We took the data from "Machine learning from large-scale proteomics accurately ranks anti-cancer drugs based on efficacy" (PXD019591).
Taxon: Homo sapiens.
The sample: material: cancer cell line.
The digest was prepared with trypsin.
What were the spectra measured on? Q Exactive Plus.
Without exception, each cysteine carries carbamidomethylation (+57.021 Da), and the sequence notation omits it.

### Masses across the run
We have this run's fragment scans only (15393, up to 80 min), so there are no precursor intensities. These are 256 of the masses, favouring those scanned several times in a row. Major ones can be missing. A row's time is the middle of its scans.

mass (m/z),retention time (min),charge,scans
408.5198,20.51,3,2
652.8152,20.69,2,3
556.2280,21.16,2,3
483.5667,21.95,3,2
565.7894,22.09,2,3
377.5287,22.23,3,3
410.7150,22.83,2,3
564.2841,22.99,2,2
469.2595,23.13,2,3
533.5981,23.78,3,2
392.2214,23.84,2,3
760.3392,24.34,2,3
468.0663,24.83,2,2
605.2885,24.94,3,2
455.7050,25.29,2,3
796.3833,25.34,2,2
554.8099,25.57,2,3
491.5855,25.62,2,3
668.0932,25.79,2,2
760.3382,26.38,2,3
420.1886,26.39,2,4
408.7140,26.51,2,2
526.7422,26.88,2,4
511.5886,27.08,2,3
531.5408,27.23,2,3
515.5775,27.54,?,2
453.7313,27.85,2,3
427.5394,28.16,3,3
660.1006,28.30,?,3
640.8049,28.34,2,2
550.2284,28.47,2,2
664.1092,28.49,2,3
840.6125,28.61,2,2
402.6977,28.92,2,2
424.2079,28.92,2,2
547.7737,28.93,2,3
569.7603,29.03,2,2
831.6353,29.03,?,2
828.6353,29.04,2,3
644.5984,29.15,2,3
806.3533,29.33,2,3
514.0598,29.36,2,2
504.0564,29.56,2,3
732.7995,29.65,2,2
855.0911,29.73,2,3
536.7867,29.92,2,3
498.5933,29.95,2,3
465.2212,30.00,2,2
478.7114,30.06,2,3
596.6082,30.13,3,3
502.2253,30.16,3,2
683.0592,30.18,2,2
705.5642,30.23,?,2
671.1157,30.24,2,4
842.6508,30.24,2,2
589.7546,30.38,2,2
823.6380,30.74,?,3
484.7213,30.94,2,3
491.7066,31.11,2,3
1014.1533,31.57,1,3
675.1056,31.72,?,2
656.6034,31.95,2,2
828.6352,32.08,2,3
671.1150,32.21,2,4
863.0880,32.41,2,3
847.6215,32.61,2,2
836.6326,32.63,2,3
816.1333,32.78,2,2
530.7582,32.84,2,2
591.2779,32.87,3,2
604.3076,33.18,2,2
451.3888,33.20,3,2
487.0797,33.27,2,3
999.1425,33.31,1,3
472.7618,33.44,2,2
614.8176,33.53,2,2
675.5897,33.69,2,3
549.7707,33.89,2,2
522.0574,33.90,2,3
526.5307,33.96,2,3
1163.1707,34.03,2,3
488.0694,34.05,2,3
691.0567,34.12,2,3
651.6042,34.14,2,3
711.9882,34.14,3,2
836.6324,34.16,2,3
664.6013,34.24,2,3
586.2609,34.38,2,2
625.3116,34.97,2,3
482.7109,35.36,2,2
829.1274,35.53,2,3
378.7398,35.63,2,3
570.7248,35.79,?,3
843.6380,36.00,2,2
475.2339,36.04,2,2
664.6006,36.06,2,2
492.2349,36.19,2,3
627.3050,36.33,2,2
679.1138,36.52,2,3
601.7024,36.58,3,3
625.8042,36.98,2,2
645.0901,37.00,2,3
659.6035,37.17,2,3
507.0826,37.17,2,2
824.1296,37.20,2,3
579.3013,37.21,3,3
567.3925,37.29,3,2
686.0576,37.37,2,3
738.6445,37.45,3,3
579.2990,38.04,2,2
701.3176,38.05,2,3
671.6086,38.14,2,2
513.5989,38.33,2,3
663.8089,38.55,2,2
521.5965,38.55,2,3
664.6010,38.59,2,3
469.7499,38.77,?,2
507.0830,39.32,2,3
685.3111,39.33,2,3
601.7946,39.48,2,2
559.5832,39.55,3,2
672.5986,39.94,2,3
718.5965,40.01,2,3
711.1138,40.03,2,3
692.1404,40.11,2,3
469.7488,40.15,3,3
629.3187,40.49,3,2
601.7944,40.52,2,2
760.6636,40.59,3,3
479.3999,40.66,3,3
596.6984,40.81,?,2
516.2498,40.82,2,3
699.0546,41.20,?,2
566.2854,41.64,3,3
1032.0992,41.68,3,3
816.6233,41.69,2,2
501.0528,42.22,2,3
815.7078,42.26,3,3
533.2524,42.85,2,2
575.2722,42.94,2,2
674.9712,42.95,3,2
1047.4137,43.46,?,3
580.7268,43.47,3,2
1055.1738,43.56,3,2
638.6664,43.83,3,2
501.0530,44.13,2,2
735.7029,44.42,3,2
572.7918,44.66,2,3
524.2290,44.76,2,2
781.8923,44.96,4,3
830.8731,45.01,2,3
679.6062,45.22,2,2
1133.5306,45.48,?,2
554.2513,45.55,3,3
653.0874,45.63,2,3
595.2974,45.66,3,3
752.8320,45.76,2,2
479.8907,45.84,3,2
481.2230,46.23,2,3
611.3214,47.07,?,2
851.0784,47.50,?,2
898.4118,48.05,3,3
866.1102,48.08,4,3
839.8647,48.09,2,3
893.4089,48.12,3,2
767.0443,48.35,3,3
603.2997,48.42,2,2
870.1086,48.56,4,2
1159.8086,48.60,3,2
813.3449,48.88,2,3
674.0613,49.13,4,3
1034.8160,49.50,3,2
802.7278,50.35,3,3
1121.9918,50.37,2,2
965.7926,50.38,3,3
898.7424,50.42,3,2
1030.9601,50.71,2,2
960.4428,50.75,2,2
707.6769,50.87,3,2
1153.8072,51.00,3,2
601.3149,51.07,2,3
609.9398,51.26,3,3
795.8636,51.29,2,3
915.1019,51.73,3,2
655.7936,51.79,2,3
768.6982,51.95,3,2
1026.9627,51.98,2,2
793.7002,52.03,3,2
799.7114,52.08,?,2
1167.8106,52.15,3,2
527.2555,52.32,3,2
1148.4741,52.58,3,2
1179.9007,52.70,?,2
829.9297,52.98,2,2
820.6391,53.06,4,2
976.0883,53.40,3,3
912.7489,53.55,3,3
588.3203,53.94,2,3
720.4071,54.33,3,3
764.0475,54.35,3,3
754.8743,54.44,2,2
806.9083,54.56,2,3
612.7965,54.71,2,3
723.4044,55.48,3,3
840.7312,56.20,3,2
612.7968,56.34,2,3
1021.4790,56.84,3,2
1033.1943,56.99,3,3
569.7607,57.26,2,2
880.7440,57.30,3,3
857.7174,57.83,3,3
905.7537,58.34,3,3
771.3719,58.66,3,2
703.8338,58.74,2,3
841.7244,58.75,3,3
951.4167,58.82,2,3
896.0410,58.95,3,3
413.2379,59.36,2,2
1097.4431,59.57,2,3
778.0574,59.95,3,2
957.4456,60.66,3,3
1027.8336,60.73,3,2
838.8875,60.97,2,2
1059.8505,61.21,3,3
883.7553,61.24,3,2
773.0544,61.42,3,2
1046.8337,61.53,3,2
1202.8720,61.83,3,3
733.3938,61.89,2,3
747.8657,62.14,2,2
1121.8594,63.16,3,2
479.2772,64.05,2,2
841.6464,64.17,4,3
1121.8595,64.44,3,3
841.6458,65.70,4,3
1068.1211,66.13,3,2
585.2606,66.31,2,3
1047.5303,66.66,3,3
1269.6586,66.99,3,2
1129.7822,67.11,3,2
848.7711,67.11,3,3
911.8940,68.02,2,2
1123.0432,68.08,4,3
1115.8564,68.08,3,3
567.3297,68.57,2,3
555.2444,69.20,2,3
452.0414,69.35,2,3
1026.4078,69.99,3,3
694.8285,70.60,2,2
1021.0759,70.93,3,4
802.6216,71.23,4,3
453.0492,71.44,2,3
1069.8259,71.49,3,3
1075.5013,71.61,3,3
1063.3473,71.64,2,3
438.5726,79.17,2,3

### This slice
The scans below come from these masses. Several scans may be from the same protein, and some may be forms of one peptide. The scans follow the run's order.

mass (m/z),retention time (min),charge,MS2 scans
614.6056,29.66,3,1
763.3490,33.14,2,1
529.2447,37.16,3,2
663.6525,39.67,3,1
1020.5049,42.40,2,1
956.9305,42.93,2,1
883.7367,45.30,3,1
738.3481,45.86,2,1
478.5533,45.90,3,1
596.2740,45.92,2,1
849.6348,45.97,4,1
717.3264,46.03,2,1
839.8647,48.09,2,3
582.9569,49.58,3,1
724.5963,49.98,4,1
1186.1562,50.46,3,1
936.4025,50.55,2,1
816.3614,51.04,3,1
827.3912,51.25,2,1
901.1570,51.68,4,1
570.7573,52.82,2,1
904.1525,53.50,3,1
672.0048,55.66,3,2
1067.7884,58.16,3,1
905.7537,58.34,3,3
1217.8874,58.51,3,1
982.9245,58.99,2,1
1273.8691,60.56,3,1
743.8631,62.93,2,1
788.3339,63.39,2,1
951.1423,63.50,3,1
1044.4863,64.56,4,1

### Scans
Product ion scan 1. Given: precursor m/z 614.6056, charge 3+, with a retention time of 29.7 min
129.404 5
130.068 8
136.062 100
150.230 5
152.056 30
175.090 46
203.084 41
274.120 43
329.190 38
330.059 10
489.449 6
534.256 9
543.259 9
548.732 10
Fragment annotation: y3+ +PGR (329.190), b2+ +MA (203.084), b3+ +A (274.120), y11-H3PO4++ (543.259), a2+ (175.090)
Rank 1: MAAAGGTVS[Phospho]GPSSACKPGR (doubtful, 20%) or MAAAGGTVSGPSS[Phospho]ACKPGR (doubtful, 15%) or MAAAGGTVSGPS[Phospho]SACKPGR (doubtful, 15%) or MAAAGGT[Phospho]VSGPSSACKPGR (doubtful, 5%)
The doubt is over which residue is modified.
Protein: E3 ubiquitin-protein ligase HECTD1 (HECTD1, Q9ULT8), if the peptide is right

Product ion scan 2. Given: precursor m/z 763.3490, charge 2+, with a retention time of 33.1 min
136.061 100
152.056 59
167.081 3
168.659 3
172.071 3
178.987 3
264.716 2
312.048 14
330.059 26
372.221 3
Fragment annotation: y3+ +PQK (372.221), b2+ +NG (172.071)
Rank 1: NGSTAVAESVAS[Phospho]PQK (tentative, 40%) or NGSTAVAES[Phospho]VASPQK (doubtful, 10%)
The doubt is over which residue is modified.
Protein: TP53-binding protein 1 (TP53BP1, Q12888), if the peptide is right

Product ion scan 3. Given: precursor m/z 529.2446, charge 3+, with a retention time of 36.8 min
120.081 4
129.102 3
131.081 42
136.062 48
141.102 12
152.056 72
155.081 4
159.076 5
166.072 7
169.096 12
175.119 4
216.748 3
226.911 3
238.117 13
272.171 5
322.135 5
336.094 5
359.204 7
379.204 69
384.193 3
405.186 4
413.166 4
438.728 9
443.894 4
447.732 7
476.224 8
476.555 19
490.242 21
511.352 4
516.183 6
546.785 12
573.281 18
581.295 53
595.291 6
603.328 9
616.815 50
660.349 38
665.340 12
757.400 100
Fragment annotation: y1+ +R (175.119), y2+ +P (272.171), y3+ +S (359.204), y4+ +M (490.242), y5+ +L (603.328), y6+ +G (660.349), y7+ +P (757.400), y7++ (379.204), y8++ +H (447.732), y10++ +PT (546.785), y13+++ +PAS[Phospho] (476.555), b2+ +SA (159.076), y8-H2O++ (438.728), y11-H3PO4++ (581.295), y12-H3PO4++ (616.815), y13-H3PO4++ (665.340), b3-H2O+ (238.117), a2+ (131.081), int(AP-CO) (141.102), int(PG) (155.081), int(AP) (169.096), int(PAS[Phospho]) (336.094)
Rank 1: SAPAS[Phospho]PTHPGLMSPR (confident, 99%)
Protein: Forkhead box protein K1 (FOXK1, P85037)

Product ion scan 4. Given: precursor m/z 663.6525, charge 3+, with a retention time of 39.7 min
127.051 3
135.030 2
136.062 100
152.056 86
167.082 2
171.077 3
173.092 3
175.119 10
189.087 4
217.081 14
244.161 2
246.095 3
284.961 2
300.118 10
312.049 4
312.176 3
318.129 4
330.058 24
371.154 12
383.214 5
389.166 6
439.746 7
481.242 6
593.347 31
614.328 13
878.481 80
Fragment annotation: y1+ +R (175.119), y2+ +H (312.176), y3+ +A (383.214), y5+ +PI (593.347), y8+ +PST (878.481), y8++ (439.746), b2+ +TD (217.081), b3+ +T (318.129), b4+ +A (389.166), b3-H2O+ (300.118), b4-H2O+ (371.154), a2+ (189.087), int(TA) (173.092)
Rank 1: TDTAVQATGS[Phospho]VPSTPIAHR (tentative, 50%) or TDTAVQAT[Phospho]GSVPSTPIAHR (tentative, 40%)
The doubt is over which residue is modified.
Protein: Nuclear distribution protein nudE homolog 1 (NDE1, Q9NXR1)

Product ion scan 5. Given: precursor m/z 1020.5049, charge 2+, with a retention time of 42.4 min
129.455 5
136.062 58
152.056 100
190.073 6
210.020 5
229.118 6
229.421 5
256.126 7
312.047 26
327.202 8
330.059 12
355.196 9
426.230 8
Fragment annotation: b3+ +SPA (256.126), b4+ +V (355.196), b5+ +A (426.230), a4+ (327.202)
Rank 1: SPAVATSTAAPPPPSS[Phospho]PLPSK (doubtful, 25%) or SPAVATSTAAPPPPSSPLPS[Phospho]K (doubtful, 15%) or SPAVATSTAAPPPPS[Phospho]SPLPSK (doubtful, 5%)
The doubt is over which residue is modified.
Protein: Ubiquitin-associated protein 2-like (UBAP2L, Q14157), if the peptide is right

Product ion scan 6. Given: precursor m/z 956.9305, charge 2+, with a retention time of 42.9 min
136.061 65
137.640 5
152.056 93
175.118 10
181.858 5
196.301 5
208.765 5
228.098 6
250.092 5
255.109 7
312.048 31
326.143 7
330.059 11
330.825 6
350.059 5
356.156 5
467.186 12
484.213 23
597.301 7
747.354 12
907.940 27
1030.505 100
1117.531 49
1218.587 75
Fragment annotation: y1+ +R (175.118), y6+ (747.354), y9+ +PSV (1030.505), y10+ +S (1117.531), y11+ +T (1218.587), b3-H3PO4+ (228.098), b4-H3PO4+ (356.156), b6-H3PO4+ (484.213), b7-H3PO4+ (597.301), p-H3PO4++ (907.940)
Rank 1: SAS[Phospho]QGALTSPSVSFSNHR (tentative, 50%) or S[Phospho]ASQGALTSPSVSFSNHR (tentative, 40%)
The doubt is over which residue is modified.
Protein: Rho GTPase-activating protein 21 (ARHGAP21, Q5T5U3)

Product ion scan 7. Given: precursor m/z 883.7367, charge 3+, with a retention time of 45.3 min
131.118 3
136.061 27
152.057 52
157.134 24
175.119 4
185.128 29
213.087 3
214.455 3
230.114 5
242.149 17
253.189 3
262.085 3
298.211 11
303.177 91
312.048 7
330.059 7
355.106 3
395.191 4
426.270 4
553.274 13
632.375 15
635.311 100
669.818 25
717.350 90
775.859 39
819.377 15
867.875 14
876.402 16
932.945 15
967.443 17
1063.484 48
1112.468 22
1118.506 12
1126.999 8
Fragment annotation: y1+ +R (175.119), y2+ +Q (303.177), y6+ (717.350), y11++ (635.311), y19++ (1112.468), b2+ +AL (185.128), b3+ +I (298.211), b4+ +Q (426.270), y12-H3PO4++ (669.818), y14-H3PO4++ (775.859), y15-H3PO4++ (819.377), y16-H3PO4++ (876.402), y17-H3PO4++ (932.945), y19-H3PO4++ (1063.484), a2+ (157.134), int(PD) (213.087), int(QT) (230.114), int(IQ) (242.149), int(TC) (262.085), int(PPRSD) (553.274)
Rank 1: ALIQTCLNSPDS[Phospho]PPRSDPTTDQR (confident, 99%)
Protein: Serum response factor (SRF, P11831)

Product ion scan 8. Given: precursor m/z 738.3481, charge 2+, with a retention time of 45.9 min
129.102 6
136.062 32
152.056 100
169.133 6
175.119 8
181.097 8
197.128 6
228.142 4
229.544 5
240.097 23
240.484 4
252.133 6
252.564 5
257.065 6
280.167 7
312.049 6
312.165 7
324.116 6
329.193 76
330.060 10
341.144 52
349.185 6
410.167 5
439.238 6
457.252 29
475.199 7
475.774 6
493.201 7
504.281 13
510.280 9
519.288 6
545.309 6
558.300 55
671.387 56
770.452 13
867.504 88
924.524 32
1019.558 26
Fragment annotation: y1+ +R (175.119), y3+ +PG (329.193), y4+ +Q (457.252), y5+ +T (558.300), y6+ +L (671.387), y7+ +V (770.452), y8+ +P (867.504), b2+ +[Gln->pyro-Glu]-QQ (240.097), b3+ +T (341.144), y3-NH3+ (312.165), y4-H2O+ (439.238), y9-H3PO4++ (475.774), y10-H3PO4++ (519.288), b3-NH3+ (324.116), b4-H2O+ (410.167), int(PV-CO) (169.133), int(PV) (197.128)
Rank 1: [Gln->pyro-Glu]-QQTST[Phospho]PVLTQPGR (fairly confident, 95%) or [Gln->pyro-Glu]-QQTS[Phospho]TPVLTQPGR (doubtful, 5%)
The doubt is over which residue is modified.
Protein: Rho GTPase-activating protein 21 (ARHGAP21, Q5T5U3)

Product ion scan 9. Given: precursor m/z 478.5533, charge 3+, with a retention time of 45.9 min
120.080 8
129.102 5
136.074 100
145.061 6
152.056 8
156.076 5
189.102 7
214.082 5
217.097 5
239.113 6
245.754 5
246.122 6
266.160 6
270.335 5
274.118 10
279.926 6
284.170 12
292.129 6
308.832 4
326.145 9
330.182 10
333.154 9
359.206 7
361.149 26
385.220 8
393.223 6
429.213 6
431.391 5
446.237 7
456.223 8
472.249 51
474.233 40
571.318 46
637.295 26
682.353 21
Fragment annotation: y2+ +HK (284.170), y3+ +T (385.220), y4+ +S (472.249), y5+ +V (571.318), b2+ +SG (145.061), y1-H2O+ (129.102), y2-H2O+ (266.160), y6-NH3+ (682.353), b3-H3PO4+ (214.082), b4-H3PO4+ (361.149), b5-H3PO4+ (474.233), b6-H3PO4+ (637.295), int(TH) (239.113), int(YQ) (292.129), int(STH) (326.145), imm F (120.080), imm Y (136.074)
Rank 1: SGS[Phospho]FLYQVSTHK (leaning, 70%) or S[Phospho]GSFLYQVSTHK (doubtful, 30%)
The doubt is over which residue is modified.
Protein: Filaggrin (FLG, P20930), a common contaminant

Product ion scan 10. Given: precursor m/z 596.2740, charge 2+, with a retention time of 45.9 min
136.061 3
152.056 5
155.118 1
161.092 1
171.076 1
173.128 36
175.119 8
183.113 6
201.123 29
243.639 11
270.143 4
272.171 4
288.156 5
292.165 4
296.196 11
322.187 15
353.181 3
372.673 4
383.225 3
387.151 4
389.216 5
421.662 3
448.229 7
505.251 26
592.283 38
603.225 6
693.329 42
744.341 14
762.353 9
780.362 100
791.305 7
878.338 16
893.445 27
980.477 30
Fragment annotation: y1+ +R (175.119), y2+ +F (322.187), y5+ +GGS[Phospho] (603.225), y7+ +TS (791.305), y8+ +S (878.338), b2+ +IS (201.123), y4-H3PO4+ (448.229), y5-H3PO4+ (505.251), y6-H3PO4+ (592.283), y7-H3PO4+ (693.329), y7-H2O++ (387.151), y8-H3PO4+ (780.362), y9-H3PO4+ (893.445), y10-H3PO4+ (980.477), b2-H2O+ (183.113), b3-H2O+ (296.196), b4-H2O+ (383.225), a2+ (173.128), int(SIS-H2O) (270.143), int(SIS) (288.156)
Rank 1: ISISTSGGS[Phospho]FR (confident, 99%)
Protein: Keratin, type II cytoskeletal 5 (KRT5, P13647) (or a close relative), a common contaminant

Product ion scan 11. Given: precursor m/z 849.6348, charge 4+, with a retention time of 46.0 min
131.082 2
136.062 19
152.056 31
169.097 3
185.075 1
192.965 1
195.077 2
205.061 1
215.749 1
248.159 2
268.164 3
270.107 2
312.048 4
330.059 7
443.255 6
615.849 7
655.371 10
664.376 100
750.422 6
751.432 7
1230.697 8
Fragment annotation: y2+ +TK (248.159), y11+ (1230.697), y11++ (615.849), y12++ +P (664.376), y12+++ (443.255), y14++ +TA (750.422), y12-H2O++ (655.371), b3-H3PO4+ (270.107), int(AP) (169.097), int(PAV) (268.164)
Rank 1: GT[Phospho]EAPAVVTEEEDDDEETAPPVIAPRPDHTK (doubtful, 30%) or GTEAPAVVT[Phospho]EEEDDDEETAPPVIAPRPDHTK (doubtful, 25%)
The doubt is over which residue is modified.
Protein: Serine/threonine-protein kinase PAK 2 (PAK2, Q13177), if the peptide is right

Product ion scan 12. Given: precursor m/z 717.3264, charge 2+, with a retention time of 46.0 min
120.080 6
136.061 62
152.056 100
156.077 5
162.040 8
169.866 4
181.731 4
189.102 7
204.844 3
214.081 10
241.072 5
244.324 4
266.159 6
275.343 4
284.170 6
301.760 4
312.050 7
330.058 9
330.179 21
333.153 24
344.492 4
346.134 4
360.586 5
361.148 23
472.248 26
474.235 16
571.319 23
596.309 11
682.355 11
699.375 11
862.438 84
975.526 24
Fragment annotation: y2+ +HK (284.170), y4+ +ST (472.248), y5+ +V (571.319), y6+ +Q (699.375), y7+ +Y (862.438), y8+ +L (975.526), y2-H2O+ (266.159), y6-NH3+ (682.355), y10-H3PO4++ (596.309), b3-H3PO4+ (214.081), b4-H3PO4+ (361.148), b5-H3PO4+ (474.235), imm F (120.080)
Rank 1: SGS[Phospho]FLYQVSTHK (fairly confident, 90%) or S[Phospho]GSFLYQVSTHK (doubtful, 5%)
The doubt is over which residue is modified.
Protein: Filaggrin (FLG, P20930), a common contaminant

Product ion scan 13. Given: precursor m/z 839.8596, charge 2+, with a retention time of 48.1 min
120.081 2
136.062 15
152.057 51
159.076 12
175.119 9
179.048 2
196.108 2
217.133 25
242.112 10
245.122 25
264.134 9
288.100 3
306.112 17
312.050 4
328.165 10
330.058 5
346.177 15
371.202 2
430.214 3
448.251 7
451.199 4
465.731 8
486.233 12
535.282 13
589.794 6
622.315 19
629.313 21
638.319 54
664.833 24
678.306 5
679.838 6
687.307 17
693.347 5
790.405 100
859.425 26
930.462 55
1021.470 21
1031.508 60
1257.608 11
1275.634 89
Fragment annotation: y1+ +R (175.119), y4+ +TTA (448.251), y5+ +S (535.282), y6+ +S (622.315), y7+ +A (693.347), y8+ +P (790.405), y13++ (687.307), b2+ +SA (159.076), b3+ +M[Oxidation] (306.112), y9-H3PO4+ (859.425), y9-H3PO4++ (430.214), y10-H3PO4+ (930.462), y10-H3PO4++ (465.731), y11-H3PO4+ (1031.508), y12-H3PO4++ (589.794), y13-H3PO4+ (1275.634), y13-H3PO4++ (638.319), y13-H2O++ (678.306), b3-CH4SO+ (242.112), b3-H2O+ (288.100), b5-CH4SO+ (486.233), int(PFT-H2O) (328.165), int(PFT) (346.177), imm F (120.081)
Rank 1: SAM[Oxidation]PFTAS[Phospho]PASSTTAR (confident, 99%)
Protein: PDZ and LIM domain protein 1 (PDLIM1, O00151)

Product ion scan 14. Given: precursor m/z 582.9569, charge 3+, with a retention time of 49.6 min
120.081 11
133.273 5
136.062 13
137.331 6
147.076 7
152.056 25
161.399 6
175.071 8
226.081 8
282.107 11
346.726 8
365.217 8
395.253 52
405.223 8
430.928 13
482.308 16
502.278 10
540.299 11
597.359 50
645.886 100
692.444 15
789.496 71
Fragment annotation: y4+ (482.308), y6+ +PL (692.444), y6++ (346.726), y7+ +P (789.496), y7++ (395.253), y11++ (597.359), y12++ +P (645.886), b2+ +SS (175.071), a2+ (147.076), int(PPAV) (365.217), int(PAVH) (405.223), int(PPAVH) (502.278)
Rank 1: SSS[Phospho]DPPAVHPPLPPLR (tentative, 55%) or SS[Phospho]SDPPAVHPPLPPLR (doubtful, 15%) or S[Phospho]SSDPPAVHPPLPPLR (doubtful, 15%)
The doubt is over which residue is modified.
Protein: Arf-GAP with SH3 domain, ANK repeat and PH domain-containing protein 2 (ASAP2, O43150)

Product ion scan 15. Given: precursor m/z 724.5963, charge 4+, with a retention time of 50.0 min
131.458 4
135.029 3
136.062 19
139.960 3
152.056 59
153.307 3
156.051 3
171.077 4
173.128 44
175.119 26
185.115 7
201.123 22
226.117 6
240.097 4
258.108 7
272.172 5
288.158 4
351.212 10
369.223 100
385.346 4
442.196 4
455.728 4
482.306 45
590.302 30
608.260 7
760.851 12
Fragment annotation: y1+ +R (175.119), y2+ +P (272.172), y3+ +P (369.223), y3++ (185.115), y4+ +I (482.306), b2+ +TV (201.123), b3+ +S (288.158), y3-H2O+ (351.212), a2+ (173.128)
Rank 1: TVSS[Phospho]PPTS[Phospho]PRPGSAATVSASTSNIIPPR (doubtful, 10%) or TVSS[Phospho]PPTSPRPGSAATVSASTS[Phospho]NIIPPR (doubtful, 5%) or TVSS[Phospho]PPTSPRPGSAATVSAS[Phospho]TSNIIPPR (doubtful, 5%) or TVSS[Phospho]PPTSPRPGSAATVS[Phospho]ASTSNIIPPR (doubtful, 5%)
The doubt is over which residue is modified.
Protein: Signal recognition particle subunit SRP72 (SRP72, O76094), if the peptide is right

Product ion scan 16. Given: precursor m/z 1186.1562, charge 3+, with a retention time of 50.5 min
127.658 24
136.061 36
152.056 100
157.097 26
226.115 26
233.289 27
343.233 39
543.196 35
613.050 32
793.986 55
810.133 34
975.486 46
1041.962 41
Fragment annotation: y3+ +PVK (343.233), y8+ (975.486), b3+ +GAP (226.115)
Rank 1: GAPSQDDESGGIEDSPDRGACST[Phospho]PDMPQFEPVK (doubtful, 25%) or GAPSQDDESGGIEDS[Phospho]PDRGACSTPDMPQFEPVK (doubtful, 15%) or GAPSQDDESGGIEDSPDRGACS[Phospho]TPDMPQFEPVK (doubtful, 10%)
The doubt is over which residue is modified.
Protein: Band 4.1-like protein 1 (EPB41L1, Q9H4G0), if the peptide is right

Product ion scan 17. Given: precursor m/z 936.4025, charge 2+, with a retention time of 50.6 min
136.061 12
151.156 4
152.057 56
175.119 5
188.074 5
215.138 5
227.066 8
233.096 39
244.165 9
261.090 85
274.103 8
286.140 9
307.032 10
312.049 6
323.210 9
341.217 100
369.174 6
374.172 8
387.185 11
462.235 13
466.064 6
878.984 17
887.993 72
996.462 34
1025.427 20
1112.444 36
Fragment annotation: y2+ +PK (244.165), y3+ +P (341.217), y9+ (1025.427), y10+ +S (1112.444), b2+ +ME (261.090), b3+ +I (374.172), a2+ (233.096), int(TL) (215.138), int(GDT) (274.103), int(IGD) (286.140), int(IGDT) (387.185)
Rank 1: MEIGDTLSTAEESS[Phospho]PPK (leaning, 75%) or MEIGDTLSTAEES[Phospho]SPPK (doubtful, 15%)
The doubt is over which residue is modified.
Protein: Histone-lysine N-methyltransferase SETD2 (SETD2, Q9BYW2)

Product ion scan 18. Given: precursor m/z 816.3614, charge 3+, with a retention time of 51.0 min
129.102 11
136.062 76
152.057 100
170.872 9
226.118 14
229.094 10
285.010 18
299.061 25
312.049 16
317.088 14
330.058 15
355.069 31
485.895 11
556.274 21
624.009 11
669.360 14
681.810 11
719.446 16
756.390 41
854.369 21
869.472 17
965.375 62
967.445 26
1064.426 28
Fragment annotation: y7+ (854.369), y8+ +I (967.445), b8+ (965.375), b9+ +V (1064.426), y1-H2O+ (129.102), y5-H3PO4+ (556.274), y6-H3PO4+ (669.360), y7-H3PO4+ (756.390), y8-H3PO4+ (869.472)
Rank 1: KECSEAMEVETSVISIDS[Phospho]PQK (fairly confident, 90%)
Protein: TP53-binding protein 1 (TP53BP1, Q12888)

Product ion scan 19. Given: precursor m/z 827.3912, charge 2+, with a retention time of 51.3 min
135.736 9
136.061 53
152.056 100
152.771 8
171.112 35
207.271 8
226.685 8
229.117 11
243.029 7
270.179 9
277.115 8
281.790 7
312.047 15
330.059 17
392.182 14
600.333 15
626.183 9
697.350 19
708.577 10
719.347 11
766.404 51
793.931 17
Fragment annotation: y5+ (600.333), b2+ +VA (171.112), b3+ +V (270.179), y7-H3PO4+ (766.404), int(VEY) (392.182)
Rank 1: VAVEYLDPS[Phospho]PEVQK (fairly confident, 90%)
Protein: Mitotic checkpoint protein BUB3 (BUB3, O43684)

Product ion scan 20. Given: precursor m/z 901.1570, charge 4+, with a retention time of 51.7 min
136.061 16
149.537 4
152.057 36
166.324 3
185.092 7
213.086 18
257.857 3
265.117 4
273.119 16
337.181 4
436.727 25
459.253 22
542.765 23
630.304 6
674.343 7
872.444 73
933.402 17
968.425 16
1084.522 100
Fragment annotation: y5+ (459.253), y7+ +TN (674.343), y9+ +PT (872.444), y9++ (436.727), y11+ +PD (1084.522), y11++ (542.765), b2+ +YT (265.117), b18-H3PO4++ (968.425), int(PS) (185.092), int(PD) (213.086), int(SGQ) (273.119)
Rank 1: YTLENKEEGS[Phospho]LSDTEADAVSGQLPDPTTNPSAGK (doubtful, 20%) or YTLENKEEGSLS[Phospho]DTEADAVSGQLPDPTTNPSAGK (doubtful, 20%) or YTLENKEEGSLSDT[Phospho]EADAVSGQLPDPTTNPSAGK (doubtful, 10%) or YT[Phospho]LENKEEGSLSDTEADAVSGQLPDPTTNPSAGK (doubtful, 5%)
The doubt is over which residue is modified.
Protein: Leucine-rich repeat-containing protein 47 (LRRC47, Q8N1G4), if the peptide is right

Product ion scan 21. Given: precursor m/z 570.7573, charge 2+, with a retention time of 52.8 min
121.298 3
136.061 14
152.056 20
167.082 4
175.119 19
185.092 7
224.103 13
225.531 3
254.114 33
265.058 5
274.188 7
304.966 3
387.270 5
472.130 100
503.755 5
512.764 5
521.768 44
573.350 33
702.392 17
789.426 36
Fragment annotation: y1+ +R (175.119), y2+ +V (274.188), y3+ +L (387.270), y4+ +W (573.350), y5+ +E (702.392), y6+ +S (789.426), b2+ +S[Phospho]P (265.058), b2-H3PO4+ (167.082), b3-H3PO4+ (254.114), p-H3PO4++ (521.768), int(PS) (185.092)
Rank 1: S[Phospho]PSSEWLVR (fairly confident, 90%) or SPS[Phospho]SEWLVR (doubtful, 5%)
The doubt is over which residue is modified.
Protein: G patch domain-containing protein 2-like (GPATCH2L, Q9NWQ4)

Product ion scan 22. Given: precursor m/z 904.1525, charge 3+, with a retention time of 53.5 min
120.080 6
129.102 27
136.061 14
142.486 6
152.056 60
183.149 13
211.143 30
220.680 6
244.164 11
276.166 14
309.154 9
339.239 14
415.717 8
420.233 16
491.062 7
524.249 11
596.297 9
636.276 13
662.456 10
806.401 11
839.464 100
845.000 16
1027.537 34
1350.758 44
Fragment annotation: y2+ +PK (244.164), y8+ (839.464), y8++ (420.233), y10+ +ST (1027.537), y13+ +PLI (1350.758), y16++ +PIK (845.000), y1-H2O+ (129.102), int(PI-CO) (183.149), int(PI) (211.143), int(PIK) (339.239), int(PPVSSQ) (596.297), int(PIKPLI) (662.456)
Rank 1: IST[Phospho]PQTNTVPIKPLISTPPVSSQPK (doubtful, 30%) or IS[Phospho]TPQTNTVPIKPLISTPPVSSQPK (doubtful, 10%) or ISTPQTNT[Phospho]VPIKPLISTPPVSSQPK (doubtful, 10%) or ISTPQT[Phospho]NTVPIKPLISTPPVSSQPK (doubtful, 5%)
The doubt is over which residue is modified.
Protein: WW domain-containing adapter protein with coiled-coil (WAC, Q9BTA9), if the peptide is right

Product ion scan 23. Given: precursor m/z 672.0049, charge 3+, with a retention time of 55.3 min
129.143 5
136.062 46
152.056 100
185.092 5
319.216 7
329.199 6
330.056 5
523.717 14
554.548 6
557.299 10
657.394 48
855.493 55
Fragment annotation: y6+ (657.394), y6++ (329.199), y8+ +PT (855.493), b2+ +SP (185.092)
Rank 1: SPAS[Phospho]PLNNQGIPTPAQLTK (tentative, 45%) or S[Phospho]PASPLNNQGIPTPAQLTK (doubtful, 15%)
The doubt is over which residue is modified.
Protein: BTB/POZ domain-containing protein KCTD1 (KCTD1, Q719H9), if the peptide is right

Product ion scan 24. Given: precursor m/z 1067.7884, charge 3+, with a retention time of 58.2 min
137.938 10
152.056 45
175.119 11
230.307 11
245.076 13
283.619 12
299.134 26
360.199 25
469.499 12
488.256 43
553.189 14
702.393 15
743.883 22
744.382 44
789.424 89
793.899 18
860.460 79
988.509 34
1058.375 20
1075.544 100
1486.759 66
Fragment annotation: y1+ +R (175.119), y3+ +AN (360.199), y4+ +Q (488.256), y6+ +TL (702.393), y7+ +S (789.424), y8+ +A (860.460), y9+ +Q (988.509), y10+ +S (1075.544), y14+ (1486.759), y14++ (743.883), b10-H3PO4+ (1058.375), int(ED) (245.076), int(PSN) (299.134)
Rank 1: S[Phospho]GEDESQEDVLMDEAPSNLSQASTLQANR (tentative, 45%) or SGEDES[Phospho]QEDVLMDEAPSNLSQASTLQANR (tentative, 45%)
The doubt is over which residue is modified.
Protein: E3 ubiquitin-protein ligase HUWE1 (HUWE1, Q7Z6Z7)

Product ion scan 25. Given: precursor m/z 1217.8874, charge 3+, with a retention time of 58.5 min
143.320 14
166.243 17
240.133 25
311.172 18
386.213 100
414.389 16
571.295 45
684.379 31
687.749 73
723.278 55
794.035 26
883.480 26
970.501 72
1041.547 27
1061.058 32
Fragment annotation: y3+ +PNR (386.213), y6+ +GGA (571.295), y7+ +L (684.379), y9+ +AQ (883.480), y10+ +S (970.501), y11+ +A (1041.547), int(APA) (240.133), int(APAA) (311.172)
Rank 1: IGPPS[Phospho]PGDDEEEAAAAAGAPAAAGATGDLASAQLGGAPNR (doubtful, 35%) or IGPPSPGDDEEEAAAAAGAPAAAGAT[Phospho]GDLASAQLGGAPNR (doubtful, 25%)
The doubt is over which residue is modified.
Protein: Transcription factor Sp3 (SP3, Q02447), if the peptide is right

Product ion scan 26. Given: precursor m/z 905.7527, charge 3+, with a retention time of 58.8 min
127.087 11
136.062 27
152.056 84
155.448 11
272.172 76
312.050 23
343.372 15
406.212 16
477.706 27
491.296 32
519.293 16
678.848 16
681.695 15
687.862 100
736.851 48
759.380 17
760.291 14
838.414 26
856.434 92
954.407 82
Fragment annotation: y2+ +PR (272.172), y8+ (954.407), y8++ (477.706), y14++ (736.851), y7-H3PO4+ (759.380), y8-H3PO4+ (856.434), y14-H3PO4++ (687.862), int(PPGPG) (406.212), int(PPGPGI) (519.293)
Rank 1: ETIQGTGSWGPEPPGPGIPPAYSS[Phospho]PR (tentative, 55%)
Protein: Sentrin-specific protease 3 (SENP3, Q9H4L4), if the peptide is right

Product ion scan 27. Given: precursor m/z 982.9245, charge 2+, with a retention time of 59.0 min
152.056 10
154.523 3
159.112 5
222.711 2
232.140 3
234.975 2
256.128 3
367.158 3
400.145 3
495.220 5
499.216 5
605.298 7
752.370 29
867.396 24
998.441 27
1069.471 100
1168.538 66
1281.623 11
Fragment annotation: y2+ +GR (232.140), y6+ (605.298), y7+ +F (752.370), y8+ +D (867.396), y9+ +M (998.441), y10+ +A (1069.471), y11+ +V (1168.538), y12+ +L (1281.623), b3-H3PO4+ (256.128), b5-H3PO4+ (499.216), a2+ (159.112)
Rank 1: SVS[Phospho]ENSLVAMDFSGQTGR (tentative, 55%) or S[Phospho]VSENSLVAMDFSGQTGR (tentative, 40%)
The doubt is over which residue is modified.
Protein: Growth factor receptor-bound protein 10 (GRB10, Q13322)

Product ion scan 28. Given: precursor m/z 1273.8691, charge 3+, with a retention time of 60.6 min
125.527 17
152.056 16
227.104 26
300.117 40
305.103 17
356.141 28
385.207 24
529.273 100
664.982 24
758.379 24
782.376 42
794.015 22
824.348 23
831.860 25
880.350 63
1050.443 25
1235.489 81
Fragment annotation: y4+ (529.273), y7+ +PSS[Phospho] (880.350), y10+ +PEE (1235.489), y14++ (824.348), y7-H3PO4+ (782.376), int(PE) (227.104), int(PSD) (300.117)
Rank 1: ESQPS[Phospho]PPAQEAGYSTLAQSYPSDLPEEPSS[Phospho]PQER (doubtful, 30%) or ES[Phospho]QPSPPAQEAGYSTLAQSYPSDLPEEPSS[Phospho]PQER (doubtful, 5%) or ESQPSPPAQEAGYSTLAQS[Phospho]YPSDLPEEPSS[Phospho]PQER (doubtful, 5%) or ESQPS[Phospho]PPAQEAGYSTLAQSYPSDLPEEPS[Phospho]SPQER (doubtful, 5%)
The doubt is over which residue is modified.
Protein: Microtubule-associated protein 2 (MAP2, P11137), if the peptide is right

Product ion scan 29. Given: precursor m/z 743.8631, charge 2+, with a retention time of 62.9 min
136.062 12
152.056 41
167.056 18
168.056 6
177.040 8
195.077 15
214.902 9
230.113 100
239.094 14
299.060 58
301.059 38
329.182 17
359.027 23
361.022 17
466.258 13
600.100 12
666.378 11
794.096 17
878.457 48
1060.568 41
Fragment annotation: y4+ (466.258), y6+ +SL (666.378), y8+ +PD (878.457), b2+ +TQ (230.113), b3+ +V (329.182), y10-H3PO4+ (1060.568)
Rank 1: TQVLS[Phospho]PDSLFTAK (fairly confident, 90%)
Protein: Afadin (AFDN, P55196)

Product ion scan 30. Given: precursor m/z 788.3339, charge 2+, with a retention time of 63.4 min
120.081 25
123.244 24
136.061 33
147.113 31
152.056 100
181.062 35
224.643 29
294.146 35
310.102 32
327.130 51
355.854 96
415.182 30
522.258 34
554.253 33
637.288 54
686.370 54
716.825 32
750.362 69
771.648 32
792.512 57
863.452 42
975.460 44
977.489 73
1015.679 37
Fragment annotation: y1+ +K (147.113), y2+ +M[Oxidation] (294.146), y4+ +EV (522.258), y5+ +D (637.288), y6+ +L (750.362), y7+ +L (863.452), y8+ +N (977.489), y6-CH4SO+ (686.370)
Rank 1: SSS[Phospho]QENLLDEVM[Oxidation]K (doubtful, 35%) or SS[Phospho]SQENLLDEVM[Oxidation]K (doubtful, 30%) or S[Phospho]SSQENLLDEVM[Oxidation]K (doubtful, 30%)
The doubt is over which residue is modified.
Protein: Girdin (CCDC88A, Q3V6T2)

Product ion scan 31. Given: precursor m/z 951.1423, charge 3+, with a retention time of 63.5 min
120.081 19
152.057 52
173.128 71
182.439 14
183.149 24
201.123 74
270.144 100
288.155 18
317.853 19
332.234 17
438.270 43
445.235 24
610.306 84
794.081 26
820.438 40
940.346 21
Fragment annotation: y6+ (610.306), y8+ +PL (820.438), b2+ +SL (201.123), b3+ +S (288.155), y9-H3PO4++ (445.235), b3-H2O+ (270.144), a2+ (173.128), int(PILN) (438.270), imm F (120.081)
Rank 1: SLSFPILNPALSQPSQPSS[Phospho]PLPGSHGR (tentative, 50%)
Protein: RING finger protein 214 (RNF214, Q8ND24), if the peptide is right

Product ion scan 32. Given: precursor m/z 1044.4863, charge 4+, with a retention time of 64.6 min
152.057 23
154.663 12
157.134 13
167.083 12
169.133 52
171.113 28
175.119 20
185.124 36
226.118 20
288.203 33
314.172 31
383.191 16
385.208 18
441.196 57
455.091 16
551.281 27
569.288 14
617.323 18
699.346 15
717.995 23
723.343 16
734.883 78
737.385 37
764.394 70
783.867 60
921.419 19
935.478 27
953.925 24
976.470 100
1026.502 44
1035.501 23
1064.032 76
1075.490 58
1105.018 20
Fragment annotation: y1+ +R (175.119), y2+ +L (288.203), y5+ +AEE (617.323), y6+ +F (764.394), y8+ +PD (976.470), y13++ (783.867), y16++ +STS (921.419), y19+++ +PQT (723.343), b3+ +LAE (314.172), b4+ +A (385.208), b6+ +PS (569.288), b8+ +PA (737.385), b10+ +PT (935.478), y13-H3PO4++ (734.883), y19-H3PO4++ (1035.501), y19-H2O++ (1075.490), y20-H3PO4++ (1064.032), b6-H2O+ (551.281), a2+ (157.134), int(LG) (171.113), int(PQ) (226.118), int(PTPS) (383.191), int(PVED) (441.196)
Rank 1: LAEAPSPAPTPSPT[Phospho]PVEDLGPQTSTSPGRLS[Phospho]PDFAEELR (tentative, 55%) or LAEAPSPAPTPS[Phospho]PTPVEDLGPQTSTSPGRLS[Phospho]PDFAEELR (doubtful, 25%) or LAEAPSPAPT[Phospho]PSPTPVEDLGPQTSTSPGRLS[Phospho]PDFAEELR (doubtful, 5%)
The doubt is over which residue is modified.
Protein: a variant or close relative of Protein scribble homolog (SCRIB, Q14160)

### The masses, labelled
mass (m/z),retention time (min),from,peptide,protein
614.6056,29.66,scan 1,MAAAGGTVS[Phospho]GPSSACKPGR (only a guess),"HECTD1, if the peptide is right"
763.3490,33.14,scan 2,NGSTAVAESVAS[Phospho]PQK (only a guess),"TP53BP1, if the peptide is right"
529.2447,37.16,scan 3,SAPAS[Phospho]PTHPGLMSPR,FOXK1
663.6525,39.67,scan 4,TDTAVQATGS[Phospho]VPSTPIAHR (site uncertain),NDE1
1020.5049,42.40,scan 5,SPAVATSTAAPPPPSS[Phospho]PLPSK (only a guess),"UBAP2L, if the peptide is right"
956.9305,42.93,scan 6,SAS[Phospho]QGALTSPSVSFSNHR (site uncertain),ARHGAP21
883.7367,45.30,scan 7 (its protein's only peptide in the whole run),ALIQTCLNSPDS[Phospho]PPRSDPTTDQR,SRF (rests on one peptide)
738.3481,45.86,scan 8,[Gln->pyro-Glu]-QQTST[Phospho]PVLTQPGR (site uncertain),ARHGAP21
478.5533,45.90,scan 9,SGS[Phospho]FLYQVSTHK (site uncertain),"FLG, a contaminant"
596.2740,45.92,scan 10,ISISTSGGS[Phospho]FR,"KRT5 (or a close relative), a contaminant"
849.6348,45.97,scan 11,GT[Phospho]EAPAVVTEEEDDDEETAPPVIAPRPDHTK (only a guess),"PAK2, if the peptide is right"
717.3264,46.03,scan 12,SGS[Phospho]FLYQVSTHK (site uncertain),"FLG, a contaminant"
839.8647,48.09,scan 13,SAM[Oxidation]PFTAS[Phospho]PASSTTAR,PDLIM1
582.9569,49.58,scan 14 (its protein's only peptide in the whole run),SSS[Phospho]DPPAVHPPLPPLR (site uncertain),ASAP2 (rests on one peptide)
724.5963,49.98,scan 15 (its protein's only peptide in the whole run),TVSS[Phospho]PPTS[Phospho]PRPGSAATVSASTSNIIPPR (only a guess),"SRP72, if the peptide is right (rests on one peptide)"
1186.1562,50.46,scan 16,GAPSQDDESGGIEDSPDRGACST[Phospho]PDMPQFEPVK (only a guess),"EPB41L1, if the peptide is right"
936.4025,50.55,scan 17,MEIGDTLSTAEESS[Phospho]PPK (site uncertain),SETD2
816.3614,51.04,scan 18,KECSEAMEVETSVISIDS[Phospho]PQK,TP53BP1
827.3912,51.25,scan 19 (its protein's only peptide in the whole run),VAVEYLDPS[Phospho]PEVQK,BUB3 (rests on one peptide)
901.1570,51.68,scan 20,YTLENKEEGS[Phospho]LSDTEADAVSGQLPDPTTNPSAGK (only a guess),"LRRC47, if the peptide is right"
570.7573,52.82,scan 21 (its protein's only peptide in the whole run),S[Phospho]PSSEWLVR (site uncertain),GPATCH2L (rests on one peptide)
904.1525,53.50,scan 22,IST[Phospho]PQTNTVPIKPLISTPPVSSQPK (only a guess),"WAC, if the peptide is right"
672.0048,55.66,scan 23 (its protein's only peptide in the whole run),SPAS[Phospho]PLNNQGIPTPAQLTK (only a guess),"KCTD1, if the peptide is right (rests on one peptide)"
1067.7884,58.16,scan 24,S[Phospho]GEDESQEDVLMDEAPSNLSQASTLQANR (site uncertain),HUWE1
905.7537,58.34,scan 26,ETIQGTGSWGPEPPGPGIPPAYSS[Phospho]PR (uncertain),"SENP3, if the peptide is right"
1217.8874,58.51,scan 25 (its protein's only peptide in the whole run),IGPPS[Phospho]PGDDEEEAAAAAGAPAAAGATGDLASAQLGGAPNR (only a guess),"SP3, if the peptide is right (rests on one peptide)"
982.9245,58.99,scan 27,SVS[Phospho]ENSLVAMDFSGQTGR (site uncertain),GRB10
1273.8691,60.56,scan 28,ESQPS[Phospho]PPAQEAGYSTLAQSYPSDLPEEPSS[Phospho]PQER (only a guess),"MAP2, if the peptide is right"
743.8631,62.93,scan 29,TQVLS[Phospho]PDSLFTAK,AFDN
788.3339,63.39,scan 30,SSS[Phospho]QENLLDEVM[Oxidation]K (site uncertain),CCDC88A
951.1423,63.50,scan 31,SLSFPILNPALSQPSQPSS[Phospho]PLPGSHGR (uncertain),"RNF214, if the peptide is right"
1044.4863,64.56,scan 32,LAEAPSPAPTPSPT[Phospho]PVEDLGPQTSTSPGRLS[Phospho]PDFAEELR (site uncertain),a variant or close relative of SCRIB

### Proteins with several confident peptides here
- Scans 6 and 8: 2 peptides of Rho GTPase-activating protein 21 (ARHGAP21, Q5T5U3). These scans cover residues 230-242 and 475-492 of its 1958 residues.